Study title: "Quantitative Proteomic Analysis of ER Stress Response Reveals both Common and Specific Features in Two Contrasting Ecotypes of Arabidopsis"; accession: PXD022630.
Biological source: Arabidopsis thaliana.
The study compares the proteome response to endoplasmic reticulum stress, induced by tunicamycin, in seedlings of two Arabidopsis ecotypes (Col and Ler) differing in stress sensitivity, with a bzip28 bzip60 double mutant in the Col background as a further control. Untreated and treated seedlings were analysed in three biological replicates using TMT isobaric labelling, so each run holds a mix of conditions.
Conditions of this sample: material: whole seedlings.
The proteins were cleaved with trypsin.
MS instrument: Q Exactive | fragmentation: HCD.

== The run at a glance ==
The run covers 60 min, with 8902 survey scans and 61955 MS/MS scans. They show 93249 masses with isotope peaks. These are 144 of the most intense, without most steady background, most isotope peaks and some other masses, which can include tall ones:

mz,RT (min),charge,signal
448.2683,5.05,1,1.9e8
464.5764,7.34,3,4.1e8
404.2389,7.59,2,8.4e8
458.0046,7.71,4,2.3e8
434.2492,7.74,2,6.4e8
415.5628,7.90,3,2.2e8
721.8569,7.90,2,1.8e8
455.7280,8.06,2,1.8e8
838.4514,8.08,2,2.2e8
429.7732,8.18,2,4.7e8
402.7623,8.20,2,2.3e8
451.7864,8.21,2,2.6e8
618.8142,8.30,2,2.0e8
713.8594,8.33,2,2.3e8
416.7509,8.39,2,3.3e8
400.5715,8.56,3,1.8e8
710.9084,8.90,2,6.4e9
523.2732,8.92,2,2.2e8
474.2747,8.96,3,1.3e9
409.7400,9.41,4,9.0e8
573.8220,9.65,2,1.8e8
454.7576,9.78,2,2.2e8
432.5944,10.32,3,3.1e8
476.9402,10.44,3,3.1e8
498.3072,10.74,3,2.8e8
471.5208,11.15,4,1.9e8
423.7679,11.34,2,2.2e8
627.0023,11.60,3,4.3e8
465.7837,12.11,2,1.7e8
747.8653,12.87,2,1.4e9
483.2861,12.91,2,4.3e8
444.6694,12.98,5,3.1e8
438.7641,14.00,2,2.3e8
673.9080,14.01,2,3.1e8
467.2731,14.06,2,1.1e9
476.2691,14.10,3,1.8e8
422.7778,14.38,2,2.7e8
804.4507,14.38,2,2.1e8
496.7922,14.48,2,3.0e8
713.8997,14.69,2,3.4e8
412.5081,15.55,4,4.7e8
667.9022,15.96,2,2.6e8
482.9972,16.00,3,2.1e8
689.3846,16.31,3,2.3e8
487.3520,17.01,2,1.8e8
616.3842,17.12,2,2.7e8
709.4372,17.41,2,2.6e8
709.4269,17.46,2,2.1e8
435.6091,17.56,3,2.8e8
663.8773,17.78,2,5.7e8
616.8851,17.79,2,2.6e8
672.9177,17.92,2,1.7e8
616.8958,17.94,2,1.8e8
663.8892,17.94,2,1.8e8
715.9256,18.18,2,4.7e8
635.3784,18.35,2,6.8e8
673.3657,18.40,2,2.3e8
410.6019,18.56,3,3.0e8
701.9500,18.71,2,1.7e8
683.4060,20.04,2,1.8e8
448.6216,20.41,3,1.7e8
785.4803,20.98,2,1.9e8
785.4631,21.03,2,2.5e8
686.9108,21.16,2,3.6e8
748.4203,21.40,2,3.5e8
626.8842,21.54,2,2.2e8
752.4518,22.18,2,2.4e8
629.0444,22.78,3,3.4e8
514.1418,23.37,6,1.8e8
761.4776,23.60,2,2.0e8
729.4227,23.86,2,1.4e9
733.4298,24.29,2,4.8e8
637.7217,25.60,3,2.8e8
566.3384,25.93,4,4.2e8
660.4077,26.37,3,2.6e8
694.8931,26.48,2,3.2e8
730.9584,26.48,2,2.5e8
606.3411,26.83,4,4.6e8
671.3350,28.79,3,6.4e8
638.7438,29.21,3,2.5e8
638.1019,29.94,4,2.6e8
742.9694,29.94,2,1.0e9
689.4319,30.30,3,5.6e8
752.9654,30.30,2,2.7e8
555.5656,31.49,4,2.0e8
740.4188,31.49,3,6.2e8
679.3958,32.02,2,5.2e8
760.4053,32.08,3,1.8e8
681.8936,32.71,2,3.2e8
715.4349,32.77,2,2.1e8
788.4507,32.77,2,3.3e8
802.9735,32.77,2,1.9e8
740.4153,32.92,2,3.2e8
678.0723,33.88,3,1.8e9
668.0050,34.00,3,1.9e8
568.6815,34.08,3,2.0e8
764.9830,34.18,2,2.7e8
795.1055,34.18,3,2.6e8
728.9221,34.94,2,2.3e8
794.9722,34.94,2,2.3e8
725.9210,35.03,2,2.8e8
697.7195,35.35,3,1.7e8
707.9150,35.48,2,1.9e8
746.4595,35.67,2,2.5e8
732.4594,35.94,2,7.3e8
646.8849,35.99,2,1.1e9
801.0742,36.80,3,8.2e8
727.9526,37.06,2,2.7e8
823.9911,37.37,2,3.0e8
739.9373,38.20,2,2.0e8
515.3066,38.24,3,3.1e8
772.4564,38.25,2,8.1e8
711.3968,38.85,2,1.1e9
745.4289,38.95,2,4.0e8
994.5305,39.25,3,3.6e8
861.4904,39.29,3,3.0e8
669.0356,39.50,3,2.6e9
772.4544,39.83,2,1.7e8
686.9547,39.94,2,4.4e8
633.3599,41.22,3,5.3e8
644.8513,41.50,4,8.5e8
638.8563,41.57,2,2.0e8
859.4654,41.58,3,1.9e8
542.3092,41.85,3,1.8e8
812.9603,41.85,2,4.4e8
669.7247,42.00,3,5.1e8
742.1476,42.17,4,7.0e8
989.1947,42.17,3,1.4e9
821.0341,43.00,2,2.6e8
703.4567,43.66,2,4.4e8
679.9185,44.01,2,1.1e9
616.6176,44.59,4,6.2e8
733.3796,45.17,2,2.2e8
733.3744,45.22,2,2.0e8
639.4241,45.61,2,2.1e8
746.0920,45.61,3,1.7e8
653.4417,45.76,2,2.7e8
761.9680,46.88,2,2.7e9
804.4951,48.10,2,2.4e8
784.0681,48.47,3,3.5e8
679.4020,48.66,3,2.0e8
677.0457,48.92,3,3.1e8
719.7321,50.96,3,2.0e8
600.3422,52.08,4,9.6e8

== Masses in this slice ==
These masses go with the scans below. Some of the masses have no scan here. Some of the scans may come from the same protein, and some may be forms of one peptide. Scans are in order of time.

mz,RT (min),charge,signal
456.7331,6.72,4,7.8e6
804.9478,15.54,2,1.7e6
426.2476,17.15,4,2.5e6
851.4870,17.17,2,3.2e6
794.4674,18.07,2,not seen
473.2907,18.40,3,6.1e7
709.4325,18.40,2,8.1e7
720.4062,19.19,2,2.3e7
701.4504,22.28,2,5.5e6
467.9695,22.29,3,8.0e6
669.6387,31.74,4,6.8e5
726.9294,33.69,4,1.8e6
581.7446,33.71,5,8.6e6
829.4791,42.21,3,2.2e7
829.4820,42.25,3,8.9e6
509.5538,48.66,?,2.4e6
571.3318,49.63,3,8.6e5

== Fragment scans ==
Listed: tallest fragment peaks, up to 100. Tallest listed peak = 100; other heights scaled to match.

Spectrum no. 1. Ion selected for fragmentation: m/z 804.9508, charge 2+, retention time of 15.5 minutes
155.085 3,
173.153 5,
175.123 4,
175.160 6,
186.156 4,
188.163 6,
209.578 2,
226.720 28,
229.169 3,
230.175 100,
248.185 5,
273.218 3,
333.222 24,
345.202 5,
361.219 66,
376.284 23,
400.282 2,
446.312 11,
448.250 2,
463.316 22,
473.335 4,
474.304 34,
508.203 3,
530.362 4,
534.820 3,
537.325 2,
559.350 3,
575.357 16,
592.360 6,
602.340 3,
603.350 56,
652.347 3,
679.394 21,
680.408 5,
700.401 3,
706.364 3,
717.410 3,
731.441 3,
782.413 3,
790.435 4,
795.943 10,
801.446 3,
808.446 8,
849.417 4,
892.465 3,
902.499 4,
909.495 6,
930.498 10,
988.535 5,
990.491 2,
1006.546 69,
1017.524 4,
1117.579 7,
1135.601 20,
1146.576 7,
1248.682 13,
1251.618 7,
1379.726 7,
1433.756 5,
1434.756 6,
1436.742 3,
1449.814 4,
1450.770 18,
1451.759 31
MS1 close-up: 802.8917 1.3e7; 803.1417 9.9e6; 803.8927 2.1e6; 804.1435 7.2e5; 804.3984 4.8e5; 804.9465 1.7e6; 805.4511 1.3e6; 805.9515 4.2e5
Match: [TMT6plex]-MIEPTESESK[TMT6plex] - 99%
Source protein: Glycine dehydrogenase (decarboxylating) 1, mitochondrial (GLDP1, Q94B78) (or a close relative)
Peak labels:
- 230.175: intact tag
- 1006.546: y_7
- 361.219: b_1
- 603.350: b_3
- 474.304: b_2
- 333.222: a_1
- 376.284: y_1
- 463.316: y_2
- 679.394: y_4
- 1135.601: y_8
- 575.357: a_3
- 1248.682: y_9
- 446.312: a_2
- 795.943: prec-H2O²⁺
- 930.498: b_6
- 808.446: y_5
- 1117.579: y_8-H2O
- 1146.576: b_8
- 909.495: y_6
- 592.360: y_3
- 680.408: y_4 iso1
- 988.535: y_7-H2O
- 1017.524: b_7
- 902.499: a_6
- 790.435: y_5-H2O
- 700.401: b_4
- 801.446: b_5
- 892.465: y_6-NH3

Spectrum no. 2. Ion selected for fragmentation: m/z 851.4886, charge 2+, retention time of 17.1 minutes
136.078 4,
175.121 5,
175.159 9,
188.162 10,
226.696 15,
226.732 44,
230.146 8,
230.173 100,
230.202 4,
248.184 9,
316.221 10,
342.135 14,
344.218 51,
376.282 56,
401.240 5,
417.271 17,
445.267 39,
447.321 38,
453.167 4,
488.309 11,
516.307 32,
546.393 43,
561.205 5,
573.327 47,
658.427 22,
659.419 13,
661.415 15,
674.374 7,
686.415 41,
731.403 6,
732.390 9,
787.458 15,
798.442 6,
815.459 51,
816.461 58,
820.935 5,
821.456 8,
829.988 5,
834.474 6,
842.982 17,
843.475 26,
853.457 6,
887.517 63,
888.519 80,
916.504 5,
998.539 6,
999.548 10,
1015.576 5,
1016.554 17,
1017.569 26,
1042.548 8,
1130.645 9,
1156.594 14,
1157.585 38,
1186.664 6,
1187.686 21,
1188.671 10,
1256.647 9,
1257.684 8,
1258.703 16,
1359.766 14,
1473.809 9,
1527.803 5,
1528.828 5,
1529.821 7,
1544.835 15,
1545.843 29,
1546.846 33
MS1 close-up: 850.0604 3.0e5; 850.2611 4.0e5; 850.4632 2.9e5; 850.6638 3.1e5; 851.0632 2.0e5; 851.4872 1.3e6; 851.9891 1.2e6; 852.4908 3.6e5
Match: [TMT6plex]-NTAGIEPEDVAK[TMT6plex] - 99%
Source protein: Glycine dehydrogenase (decarboxylating) 1, mitochondrial (GLDP1, Q94B78) (or a close relative)
Peak labels:
- 230.173: intact tag
- 887.517: y_6
- 376.282: y_1
- 344.218: b_1
- 815.459: b_6
- 573.327: b_4
- 546.393: y_3
- 686.415: b_5
- 445.267: b_2
- 447.321: y_2
- 516.307: b_3
- 843.475: prec-NH3²⁺ iso1
- 658.427: a_5
- 417.271: a_2
- 842.982: prec-NH3²⁺
- 1016.554: y_7
- 661.415: y_4
- 787.458: a_6
- 1156.594: b_9
- 342.135: internal PED
- 488.309: a_3
- 999.548: y_7-NH3
- 316.221: a_1
- 1257.684: y_10
- 798.442: b_6-NH3
- 1186.664: y_9
- 998.539: y_7-H2O

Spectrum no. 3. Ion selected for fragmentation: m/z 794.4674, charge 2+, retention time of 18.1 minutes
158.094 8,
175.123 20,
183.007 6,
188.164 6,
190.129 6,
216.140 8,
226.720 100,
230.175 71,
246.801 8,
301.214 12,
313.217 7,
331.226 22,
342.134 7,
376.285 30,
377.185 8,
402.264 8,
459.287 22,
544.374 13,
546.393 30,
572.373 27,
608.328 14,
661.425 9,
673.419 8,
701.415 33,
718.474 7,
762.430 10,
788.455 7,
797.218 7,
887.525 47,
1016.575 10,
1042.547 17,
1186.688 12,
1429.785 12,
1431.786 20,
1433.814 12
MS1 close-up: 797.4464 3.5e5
Against scan 2, this peptide measures about 114.04 Da lighter. Recurring here: scan 2's y_1, y_3, y_4, y_6, y_7 and y_9. Shifted by that mass: that scan's b_2 to 331.226 (b_1 here), b_3 to 402.264 (b_2 here), b_4 to 459.287 (b_3 here), b_5 to 572.373 (b_4 here), b_6 to 701.415 (b_5 here).
Match: [TMT6plex]-TAGIEPEDVAK[TMT6plex] - 99%
Source protein: Glycine dehydrogenase (decarboxylating) 1, mitochondrial (GLDP1, Q94B78) (or a close relative)
Peak labels:
- 230.175: intact tag
- 887.525: y_6
- 701.415: b_5
- 376.285: y_1
- 546.393: y_3
- 572.373: b_4
- 331.226: b_1
- 459.287: b_3
- 1042.547: b_8
- 544.374: a_4
- 1186.688: y_9
- 1016.575: y_7
- 661.425: y_4
- 402.264: b_2
- 673.419: a_5
- 342.134: internal PED

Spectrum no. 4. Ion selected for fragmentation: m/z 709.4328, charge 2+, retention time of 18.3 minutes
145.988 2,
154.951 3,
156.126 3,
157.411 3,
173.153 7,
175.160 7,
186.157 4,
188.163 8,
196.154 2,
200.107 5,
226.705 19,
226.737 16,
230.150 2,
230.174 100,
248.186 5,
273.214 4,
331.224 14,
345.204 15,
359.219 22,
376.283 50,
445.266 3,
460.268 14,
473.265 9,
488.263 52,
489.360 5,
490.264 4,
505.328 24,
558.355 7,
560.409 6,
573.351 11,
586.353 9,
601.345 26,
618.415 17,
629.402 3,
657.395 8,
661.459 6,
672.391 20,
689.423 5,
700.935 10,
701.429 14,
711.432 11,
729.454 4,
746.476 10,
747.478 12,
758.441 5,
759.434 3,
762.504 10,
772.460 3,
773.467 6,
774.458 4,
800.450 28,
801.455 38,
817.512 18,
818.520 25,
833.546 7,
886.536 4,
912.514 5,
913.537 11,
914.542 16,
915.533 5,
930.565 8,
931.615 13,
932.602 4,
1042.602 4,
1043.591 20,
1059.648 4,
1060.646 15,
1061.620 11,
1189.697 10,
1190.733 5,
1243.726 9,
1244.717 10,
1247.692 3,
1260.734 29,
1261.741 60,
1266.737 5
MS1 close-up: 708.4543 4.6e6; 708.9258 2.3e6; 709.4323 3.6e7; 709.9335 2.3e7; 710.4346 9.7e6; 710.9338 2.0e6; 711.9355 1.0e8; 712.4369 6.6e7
Match: [TMT6plex]-EEIAQIEK[TMT6plex] - 99%
Source protein: Glycine dehydrogenase (decarboxylating) 1, mitochondrial (GLDP1, Q94B78)
Peak labels:
- 230.174: intact tag
- 488.263: b_2
- 376.283: y_1
- 800.450: b_5
- 601.345: b_3
- 505.328: y_2
- 359.219: b_1
- 672.391: b_4
- 817.512: y_5
- 618.415: y_3
- 460.268: a_2
- 331.224: a_1
- 573.351: a_3
- 913.537: b_6
- 746.476: y_4
- 729.454: y_4-NH3
- 1059.648: y_7
- 772.460: a_5
Probably co-isolated: [TMT6plex]-DQLATTAIK[TMT6plex]/2 at m/z 709.95, with b_2 473.265, y_3 560.409, b_3 586.353, b_4 657.395, y_4 661.459, b_5 758.441, y_5 762.504, y_6 833.546

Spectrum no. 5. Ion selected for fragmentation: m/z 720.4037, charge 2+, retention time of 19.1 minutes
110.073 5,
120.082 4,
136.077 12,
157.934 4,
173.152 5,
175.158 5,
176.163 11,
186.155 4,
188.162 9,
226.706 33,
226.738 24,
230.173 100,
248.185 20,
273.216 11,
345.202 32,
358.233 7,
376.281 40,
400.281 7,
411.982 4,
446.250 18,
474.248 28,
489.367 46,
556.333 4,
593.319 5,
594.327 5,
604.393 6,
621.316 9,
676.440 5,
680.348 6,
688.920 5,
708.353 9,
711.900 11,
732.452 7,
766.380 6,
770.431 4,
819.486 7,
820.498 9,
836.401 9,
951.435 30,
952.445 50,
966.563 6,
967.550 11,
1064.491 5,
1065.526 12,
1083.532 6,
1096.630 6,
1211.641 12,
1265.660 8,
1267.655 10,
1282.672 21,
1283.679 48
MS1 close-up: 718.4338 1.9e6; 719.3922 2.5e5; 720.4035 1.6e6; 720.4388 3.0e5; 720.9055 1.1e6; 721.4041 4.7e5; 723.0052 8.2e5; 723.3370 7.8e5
Match: [TMT6plex]-DEFSGADIK[TMT6plex] - 99%
Source protein: 26S proteasome regulatory subunit 4 homolog A (RPT2A, Q9SZD4) (or a close relative)
Peak labels:
- 230.173: intact tag
- 489.367: y_2
- 376.281: y_1
- 345.202: b_1
- 951.435: b_7
- 474.248: b_2
- 446.250: a_2
- 711.900: prec-NH3²⁺
- 621.316: b_3
- 708.353: b_4
- 836.401: b_6
- 819.486: y_6
- 732.452: y_5
- 604.393: y_3
- 966.563: y_7
- 680.348: a_4
- 593.319: a_3
- 120.082: immonium F

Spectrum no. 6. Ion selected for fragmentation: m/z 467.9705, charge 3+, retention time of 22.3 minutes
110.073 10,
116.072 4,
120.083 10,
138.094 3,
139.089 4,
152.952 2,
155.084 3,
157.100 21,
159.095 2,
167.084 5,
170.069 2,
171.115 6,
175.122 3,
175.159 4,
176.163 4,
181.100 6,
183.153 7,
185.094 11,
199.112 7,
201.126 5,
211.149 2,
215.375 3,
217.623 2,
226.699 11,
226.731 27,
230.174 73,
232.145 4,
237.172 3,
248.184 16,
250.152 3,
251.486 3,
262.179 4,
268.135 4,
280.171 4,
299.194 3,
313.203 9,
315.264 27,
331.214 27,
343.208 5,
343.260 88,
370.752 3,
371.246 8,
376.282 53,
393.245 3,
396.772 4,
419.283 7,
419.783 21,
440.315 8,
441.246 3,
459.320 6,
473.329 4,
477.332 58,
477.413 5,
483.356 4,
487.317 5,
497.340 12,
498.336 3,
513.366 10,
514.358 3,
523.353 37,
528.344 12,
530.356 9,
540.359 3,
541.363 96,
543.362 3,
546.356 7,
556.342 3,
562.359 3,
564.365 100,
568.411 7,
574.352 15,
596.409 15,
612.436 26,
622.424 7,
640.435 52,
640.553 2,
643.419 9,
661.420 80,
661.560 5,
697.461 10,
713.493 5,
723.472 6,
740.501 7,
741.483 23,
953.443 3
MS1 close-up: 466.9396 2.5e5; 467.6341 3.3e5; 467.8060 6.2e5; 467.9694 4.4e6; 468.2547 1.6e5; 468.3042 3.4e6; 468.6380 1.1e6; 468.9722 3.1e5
Match: [TMT6plex]-LPTVTPSTK[TMT6plex] - 99%
Source protein: 26S proteasome regulatory subunit 4 homolog A (RPT2A, Q9SZD4) (or a close relative)
Peak labels:
- 564.365: y_3
- 541.363: b_3
- 343.260: b_1
- 661.420: y_4
- 230.174: intact tag
- 477.332: y_2
- 376.282: y_1
- 640.435: b_4
- 523.353: b_3-H2O
- 331.214: y_4²⁺
- 315.264: a_1
- 612.436: a_4
- 741.483: b_5
- 157.100: internal PS-CO
- 185.094: internal PS
- 513.366: a_3
- 440.315: b_2
- 622.424: b_4-H2O
- 546.356: y_3-H2O
- 199.112: internal PT
- 723.472: b_5-H2O
- 459.320: y_2-H2O
- 171.115: internal PT-CO
- 181.100: internal PT-H2O
- 201.126: internal TV
- 167.084: internal PS-H2O
- 713.493: a_5

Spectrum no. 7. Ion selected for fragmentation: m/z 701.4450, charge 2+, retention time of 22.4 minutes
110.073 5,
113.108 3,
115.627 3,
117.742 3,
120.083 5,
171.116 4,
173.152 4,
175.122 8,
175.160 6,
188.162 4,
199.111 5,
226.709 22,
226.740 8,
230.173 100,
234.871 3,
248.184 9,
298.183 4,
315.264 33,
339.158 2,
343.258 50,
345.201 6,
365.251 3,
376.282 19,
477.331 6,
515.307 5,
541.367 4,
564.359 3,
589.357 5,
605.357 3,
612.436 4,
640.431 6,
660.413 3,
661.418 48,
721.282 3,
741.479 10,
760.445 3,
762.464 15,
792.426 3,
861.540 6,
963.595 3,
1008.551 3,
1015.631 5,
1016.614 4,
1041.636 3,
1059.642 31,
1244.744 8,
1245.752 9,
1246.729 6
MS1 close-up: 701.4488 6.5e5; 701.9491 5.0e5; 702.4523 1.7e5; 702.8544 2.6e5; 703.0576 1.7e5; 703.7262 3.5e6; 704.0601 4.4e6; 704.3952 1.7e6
The same neutral mass as scan 6, at another charge and at about the same time. The peaks in common include scan 6's b_1, b_3, b_4, b_5, y_1, y_2, y_3 and y_4.
Match: [TMT6plex]-LPTVTPSTK[TMT6plex] - 99%
Source protein: 26S proteasome regulatory subunit 4 homolog A (RPT2A, Q9SZD4) (or a close relative)
Peak labels:
- 230.173: intact tag
- 343.258: b_1
- 661.418: y_4
- 315.264: a_1
- 1059.642: y_8
- 376.282: y_1
- 762.464: y_5
- 741.479: b_5
- 477.331: y_2
- 640.431: b_4
- 861.540: y_6
- 199.111: internal PT
- 541.367: b_3
- 298.183: internal PTV
- 612.436: a_4
- 171.116: internal PT-CO
- 1041.636: y_8-H2O
- 564.359: y_3

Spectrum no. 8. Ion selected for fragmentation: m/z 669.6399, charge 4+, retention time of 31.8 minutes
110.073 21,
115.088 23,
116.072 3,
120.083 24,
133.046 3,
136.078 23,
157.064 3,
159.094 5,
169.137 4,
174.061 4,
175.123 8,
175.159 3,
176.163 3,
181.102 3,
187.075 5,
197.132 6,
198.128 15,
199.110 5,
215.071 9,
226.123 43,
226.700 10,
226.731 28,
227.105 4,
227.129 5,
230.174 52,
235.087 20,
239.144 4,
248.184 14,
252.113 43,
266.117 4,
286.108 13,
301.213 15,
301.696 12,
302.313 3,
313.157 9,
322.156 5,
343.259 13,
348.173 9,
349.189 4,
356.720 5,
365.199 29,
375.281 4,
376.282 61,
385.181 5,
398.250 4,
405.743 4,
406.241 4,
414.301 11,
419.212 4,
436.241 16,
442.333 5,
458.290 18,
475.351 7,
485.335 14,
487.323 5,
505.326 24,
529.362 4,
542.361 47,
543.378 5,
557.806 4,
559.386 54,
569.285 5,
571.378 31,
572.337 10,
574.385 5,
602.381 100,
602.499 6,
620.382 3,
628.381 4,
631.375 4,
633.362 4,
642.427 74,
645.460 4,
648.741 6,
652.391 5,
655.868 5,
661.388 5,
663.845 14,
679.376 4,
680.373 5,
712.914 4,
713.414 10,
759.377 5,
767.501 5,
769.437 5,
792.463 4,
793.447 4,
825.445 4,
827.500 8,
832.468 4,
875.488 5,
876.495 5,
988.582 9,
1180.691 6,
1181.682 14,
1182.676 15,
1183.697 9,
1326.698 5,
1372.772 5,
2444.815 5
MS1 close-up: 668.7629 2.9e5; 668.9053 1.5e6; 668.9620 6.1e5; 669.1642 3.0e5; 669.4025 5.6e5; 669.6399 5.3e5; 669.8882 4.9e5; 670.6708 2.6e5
Match: NHLAPFLPSHPVIPTGGIPQPEK[TMT6plex] - 99%
Source protein: Glycine dehydrogenase (decarboxylating) 1, mitochondrial (GLDP1, Q94B78)
Peak labels:
- 602.381: y_3
- 376.282: y_1
- 230.174: intact tag
- 252.113: b_2
- 365.199: b_3
- 505.326: y_2
- 120.083: immonium F
- 110.073: immonium H
- 235.087: b_2-NH3
- 436.241: b_4
- 301.696: y_3²⁺
- 713.414: y_4-NH3
- 313.157: internal PTGG
- 348.173: b_3-NH3
- 827.500: y_5
- 356.720: y_4-H2O²⁺
- 487.323: y_2-H2O
- 322.156: internal PSH
- 680.373: b_6
- 655.868: b_12²⁺
- 631.375: internal PSHPVI
- 557.806: b_10²⁺
- 793.447: b_7
- 419.212: b_4-NH3
- 628.381: y_16³⁺
- 405.743: y_5-NH3²⁺
- 679.376: internal PFLPSH

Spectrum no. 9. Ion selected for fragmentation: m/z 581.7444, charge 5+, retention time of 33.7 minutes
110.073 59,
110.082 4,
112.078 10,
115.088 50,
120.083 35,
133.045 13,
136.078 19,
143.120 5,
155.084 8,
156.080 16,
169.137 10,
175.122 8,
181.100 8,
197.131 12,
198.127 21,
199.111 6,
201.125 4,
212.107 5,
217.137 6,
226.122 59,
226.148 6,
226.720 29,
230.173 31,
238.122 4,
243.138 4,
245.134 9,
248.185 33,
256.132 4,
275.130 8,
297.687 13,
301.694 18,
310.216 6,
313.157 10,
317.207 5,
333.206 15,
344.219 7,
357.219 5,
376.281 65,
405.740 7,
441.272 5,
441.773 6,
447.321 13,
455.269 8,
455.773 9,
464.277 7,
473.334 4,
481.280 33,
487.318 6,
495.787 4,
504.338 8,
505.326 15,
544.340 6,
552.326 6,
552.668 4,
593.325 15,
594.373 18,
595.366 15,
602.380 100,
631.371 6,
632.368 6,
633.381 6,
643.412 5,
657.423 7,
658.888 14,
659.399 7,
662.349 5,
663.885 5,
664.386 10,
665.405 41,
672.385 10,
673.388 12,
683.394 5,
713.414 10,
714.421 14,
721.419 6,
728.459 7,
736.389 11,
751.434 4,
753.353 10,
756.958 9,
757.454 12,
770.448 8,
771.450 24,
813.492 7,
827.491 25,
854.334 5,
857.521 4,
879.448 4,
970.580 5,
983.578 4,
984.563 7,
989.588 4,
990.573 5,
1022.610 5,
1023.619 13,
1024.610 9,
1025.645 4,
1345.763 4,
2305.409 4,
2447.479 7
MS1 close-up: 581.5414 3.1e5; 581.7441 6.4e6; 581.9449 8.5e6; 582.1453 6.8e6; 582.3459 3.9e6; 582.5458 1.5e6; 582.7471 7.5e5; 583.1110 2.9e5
Against scan 8, the neutral mass is about 229.16 Da heavier. The peaks in common include scan 8's y_1, y_2, y_3, y_3²⁺ and y_5. Shifted by that mass, divided by the ion's charge: scan 8's b_2 to 481.280, b_4 to 665.405, b_7 to 1022.610, b_10²⁺ to 672.385, b_12²⁺ to 770.448.
Match: [TMT6plex]-NHLAPFLPSHPVIPTGGIPQPEK[TMT6plex] - 99%
Source protein: Glycine dehydrogenase (decarboxylating) 1, mitochondrial (GLDP1, Q94B78)
Peak labels:
- 602.380: y_3
- 376.281: y_1
- 110.073: immonium H
- 665.405: b_4
- 120.083: immonium F
- 481.280: b_2
- 230.173: intact tag
- 827.491: y_5
- 594.373: b_3
- 301.694: y_3²⁺
- 505.326: y_2
- 333.206: b_4²⁺
- 297.687: b_3²⁺
- 313.157: internal PTGG
- 713.414: y_4-NH3
- 672.385: b_10²⁺
- 455.269: b_6²⁺
- 770.448: b_12²⁺
- 405.740: y_5-NH3²⁺
- 344.219: b_1
- 487.318: y_2-H2O
- 631.371: internal PSHPVI
- 310.216: internal PVI
- 1022.610: b_7
- 256.132: internal PTG
- 989.588: y_17-H2O²⁺
- 238.122: internal PTG-H2O

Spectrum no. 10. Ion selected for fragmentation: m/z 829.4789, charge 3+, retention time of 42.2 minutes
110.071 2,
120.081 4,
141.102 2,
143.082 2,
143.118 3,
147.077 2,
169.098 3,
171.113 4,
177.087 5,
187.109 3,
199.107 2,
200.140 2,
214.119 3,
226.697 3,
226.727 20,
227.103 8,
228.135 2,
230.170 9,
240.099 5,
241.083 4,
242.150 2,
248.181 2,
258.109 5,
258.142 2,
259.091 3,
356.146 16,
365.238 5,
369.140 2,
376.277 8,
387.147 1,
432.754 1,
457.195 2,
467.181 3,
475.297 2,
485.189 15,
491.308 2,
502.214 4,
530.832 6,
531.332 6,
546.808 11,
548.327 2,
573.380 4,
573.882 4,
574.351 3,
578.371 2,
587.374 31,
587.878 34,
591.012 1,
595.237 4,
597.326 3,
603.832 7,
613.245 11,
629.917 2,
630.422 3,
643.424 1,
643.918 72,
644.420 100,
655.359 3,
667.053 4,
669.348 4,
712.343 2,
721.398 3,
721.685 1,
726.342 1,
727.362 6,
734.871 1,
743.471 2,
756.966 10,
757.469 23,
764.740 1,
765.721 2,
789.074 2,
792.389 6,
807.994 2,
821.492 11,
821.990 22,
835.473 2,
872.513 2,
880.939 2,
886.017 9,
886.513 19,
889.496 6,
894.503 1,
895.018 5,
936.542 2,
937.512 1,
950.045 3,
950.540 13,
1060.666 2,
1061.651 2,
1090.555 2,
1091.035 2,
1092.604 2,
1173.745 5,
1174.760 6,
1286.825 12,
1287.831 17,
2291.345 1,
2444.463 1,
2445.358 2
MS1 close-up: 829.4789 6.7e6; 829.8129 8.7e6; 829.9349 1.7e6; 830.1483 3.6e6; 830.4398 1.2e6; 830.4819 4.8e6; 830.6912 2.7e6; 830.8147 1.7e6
Match: [TMT6plex]-K[TMT6plex]LVC[Carbamidomethyl]TLLPEEEQVAAAVSA - 90%
Source protein: Glycine dehydrogenase (decarboxylating) 1, mitochondrial (GLDP1, Q94B78)
Peak labels:
- 644.420: b_7²⁺ iso1
- 643.918: b_7²⁺
- 587.878: b_6²⁺ iso1
- 587.374: b_6²⁺
- 821.990: b_10²⁺ iso1
- 886.513: b_11²⁺ iso1
- 1287.831: b_7 iso1
- 356.146: internal PEE
- 485.189: internal PEEE
- 1286.825: b_7
- 821.492: b_10²⁺
- 613.245: internal PEEEQ
- 756.966: b_9²⁺
- 230.170: intact tag
- 886.017: b_11²⁺
- 531.332: b_5²⁺ iso1
- 530.832: b_5²⁺
- 1174.760: b_6 iso1
- 177.087: y_2
- 1173.745: b_6
- 950.045: b_12²⁺
- 214.119: internal AAA
- 258.142: y_3-H2O
- 578.371: b_6-H2O²⁺
- 369.140: internal EEQ-H2O
- 242.150: internal VAA
- 1060.666: b_5
- 387.147: internal EEQ

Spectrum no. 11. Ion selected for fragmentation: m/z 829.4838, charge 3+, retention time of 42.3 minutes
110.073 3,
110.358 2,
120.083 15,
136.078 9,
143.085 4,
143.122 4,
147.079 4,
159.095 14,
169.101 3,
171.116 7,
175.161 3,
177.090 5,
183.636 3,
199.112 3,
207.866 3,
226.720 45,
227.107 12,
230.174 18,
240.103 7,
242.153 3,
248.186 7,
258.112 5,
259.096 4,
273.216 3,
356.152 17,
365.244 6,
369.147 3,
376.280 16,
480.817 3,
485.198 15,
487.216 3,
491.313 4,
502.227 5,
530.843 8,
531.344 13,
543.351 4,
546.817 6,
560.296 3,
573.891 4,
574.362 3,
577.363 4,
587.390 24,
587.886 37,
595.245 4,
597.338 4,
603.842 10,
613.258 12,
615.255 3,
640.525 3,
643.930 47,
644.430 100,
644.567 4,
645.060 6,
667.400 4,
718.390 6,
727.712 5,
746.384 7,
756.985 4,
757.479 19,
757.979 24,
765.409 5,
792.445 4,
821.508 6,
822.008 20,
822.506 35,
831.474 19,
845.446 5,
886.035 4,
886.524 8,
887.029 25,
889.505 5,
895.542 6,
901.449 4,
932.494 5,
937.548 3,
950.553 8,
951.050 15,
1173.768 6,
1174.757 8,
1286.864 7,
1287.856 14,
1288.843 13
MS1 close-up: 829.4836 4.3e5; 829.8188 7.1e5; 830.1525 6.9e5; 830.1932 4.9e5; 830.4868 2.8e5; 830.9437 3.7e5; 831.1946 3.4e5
The same precursor as scan 10 and at about the same time. Recurring here: that scan's b_5²⁺, b_6, b_7²⁺, b_10²⁺, b_11²⁺ and y_2.
Match: [TMT6plex]-K[TMT6plex]LVC[Carbamidomethyl]TLLPEEEQVAAAVSA - 90%
Source protein: Glycine dehydrogenase (decarboxylating) 1, mitochondrial (GLDP1, Q94B78)
Peak labels:
- 643.930: b_7²⁺
- 587.390: b_6²⁺
- 230.174: intact tag
- 886.524: b_11²⁺ iso1
- 530.843: b_5²⁺
- 1174.757: b_6 iso1
- 1286.864: b_7
- 1173.768: b_6
- 821.508: b_10²⁺
- 177.090: y_2
- 845.446: y_9
- 756.985: b_9²⁺
- 886.035: b_11²⁺

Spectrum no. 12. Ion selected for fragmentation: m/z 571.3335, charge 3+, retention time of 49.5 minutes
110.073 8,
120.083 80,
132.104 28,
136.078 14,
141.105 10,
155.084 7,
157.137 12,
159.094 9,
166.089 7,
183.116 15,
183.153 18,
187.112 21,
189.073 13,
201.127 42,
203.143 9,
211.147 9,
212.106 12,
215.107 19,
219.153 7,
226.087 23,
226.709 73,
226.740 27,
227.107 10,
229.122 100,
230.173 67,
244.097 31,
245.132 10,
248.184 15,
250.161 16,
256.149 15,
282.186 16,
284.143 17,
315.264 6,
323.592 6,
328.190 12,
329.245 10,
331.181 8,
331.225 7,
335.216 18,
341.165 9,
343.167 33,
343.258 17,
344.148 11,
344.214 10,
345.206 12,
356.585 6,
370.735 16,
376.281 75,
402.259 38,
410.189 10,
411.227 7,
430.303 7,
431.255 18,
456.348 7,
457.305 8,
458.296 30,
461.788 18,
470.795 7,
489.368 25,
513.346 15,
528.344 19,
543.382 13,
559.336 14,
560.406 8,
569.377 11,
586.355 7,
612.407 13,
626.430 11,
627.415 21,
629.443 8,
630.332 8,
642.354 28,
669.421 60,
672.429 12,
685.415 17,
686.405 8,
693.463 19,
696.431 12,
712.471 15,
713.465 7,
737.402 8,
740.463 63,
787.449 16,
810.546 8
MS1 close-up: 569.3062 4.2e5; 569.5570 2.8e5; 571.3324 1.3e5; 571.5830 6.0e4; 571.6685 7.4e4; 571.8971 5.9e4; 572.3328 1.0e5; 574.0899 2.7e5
Match: [TMT6plex]-TAPLGAISAAPWGSAL - 90%
Source protein: Glycine dehydrogenase (decarboxylating) 1, mitochondrial (GLDP1, Q94B78)
Peak labels:
- 230.173: intact tag
- 740.463: b_6
- 669.421: b_5
- 402.259: b_2
- 132.104: y_1
- 712.471: a_6
- 612.407: b_4
- 159.094: immonium W
- 203.143: y_2
- 630.332: y_6
- 713.465: a_6 iso1
- 331.225: b_1

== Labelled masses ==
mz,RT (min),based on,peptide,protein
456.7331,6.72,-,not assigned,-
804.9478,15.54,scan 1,[TMT6plex]-MIEPTESESK[TMT6plex],GLDP1 (or a close relative)
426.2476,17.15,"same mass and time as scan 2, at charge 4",[TMT6plex]-NTAGIEPEDVAK[TMT6plex],GLDP1 (or a close relative)
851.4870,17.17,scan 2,[TMT6plex]-NTAGIEPEDVAK[TMT6plex],GLDP1 (or a close relative)
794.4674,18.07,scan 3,[TMT6plex]-TAGIEPEDVAK[TMT6plex],GLDP1 (or a close relative)
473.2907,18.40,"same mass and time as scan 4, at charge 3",[TMT6plex]-EEIAQIEK[TMT6plex],GLDP1
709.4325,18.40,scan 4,[TMT6plex]-EEIAQIEK[TMT6plex],GLDP1
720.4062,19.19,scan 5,[TMT6plex]-DEFSGADIK[TMT6plex],RPT2A (or a close relative)
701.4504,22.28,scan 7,[TMT6plex]-LPTVTPSTK[TMT6plex],RPT2A (or a close relative)
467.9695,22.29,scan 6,[TMT6plex]-LPTVTPSTK[TMT6plex],RPT2A (or a close relative)
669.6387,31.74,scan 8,NHLAPFLPSHPVIPTGGIPQPEK[TMT6plex],GLDP1
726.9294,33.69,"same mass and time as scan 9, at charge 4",[TMT6plex]-NHLAPFLPSHPVIPTGGIPQPEK[TMT6plex],GLDP1
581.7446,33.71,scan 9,[TMT6plex]-NHLAPFLPSHPVIPTGGIPQPEK[TMT6plex],GLDP1
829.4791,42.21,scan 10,[TMT6plex]-K[TMT6plex]LVC[Carbamidomethyl]TLLPEEEQVAAAVSA,GLDP1
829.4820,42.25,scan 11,[TMT6plex]-K[TMT6plex]LVC[Carbamidomethyl]TLLPEEEQVAAAVSA,GLDP1
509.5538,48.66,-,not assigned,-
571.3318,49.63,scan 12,[TMT6plex]-TAPLGAISAAPWGSAL,GLDP1

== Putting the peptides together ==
- Scans 1, 2, 3, 4, 8, 9, 10, 11 and 12: 7 peptides of Glycine dehydrogenase (decarboxylating) 1, mitochondrial (GLDP1, Q94B78). These scans cover residues 794-832, 895-906, 927-936, 951-958 and 1019-1037 of its 1037 residues. 3 of the peptides could also come from a close relative.
- Scans 5, 6 and 7: 2 peptides of 26S proteasome regulatory subunit 4 homolog A (RPT2A, Q9SZD4). These scans cover residues 52-60 and 391-399 of its 443 residues. Each could also come from a close relative.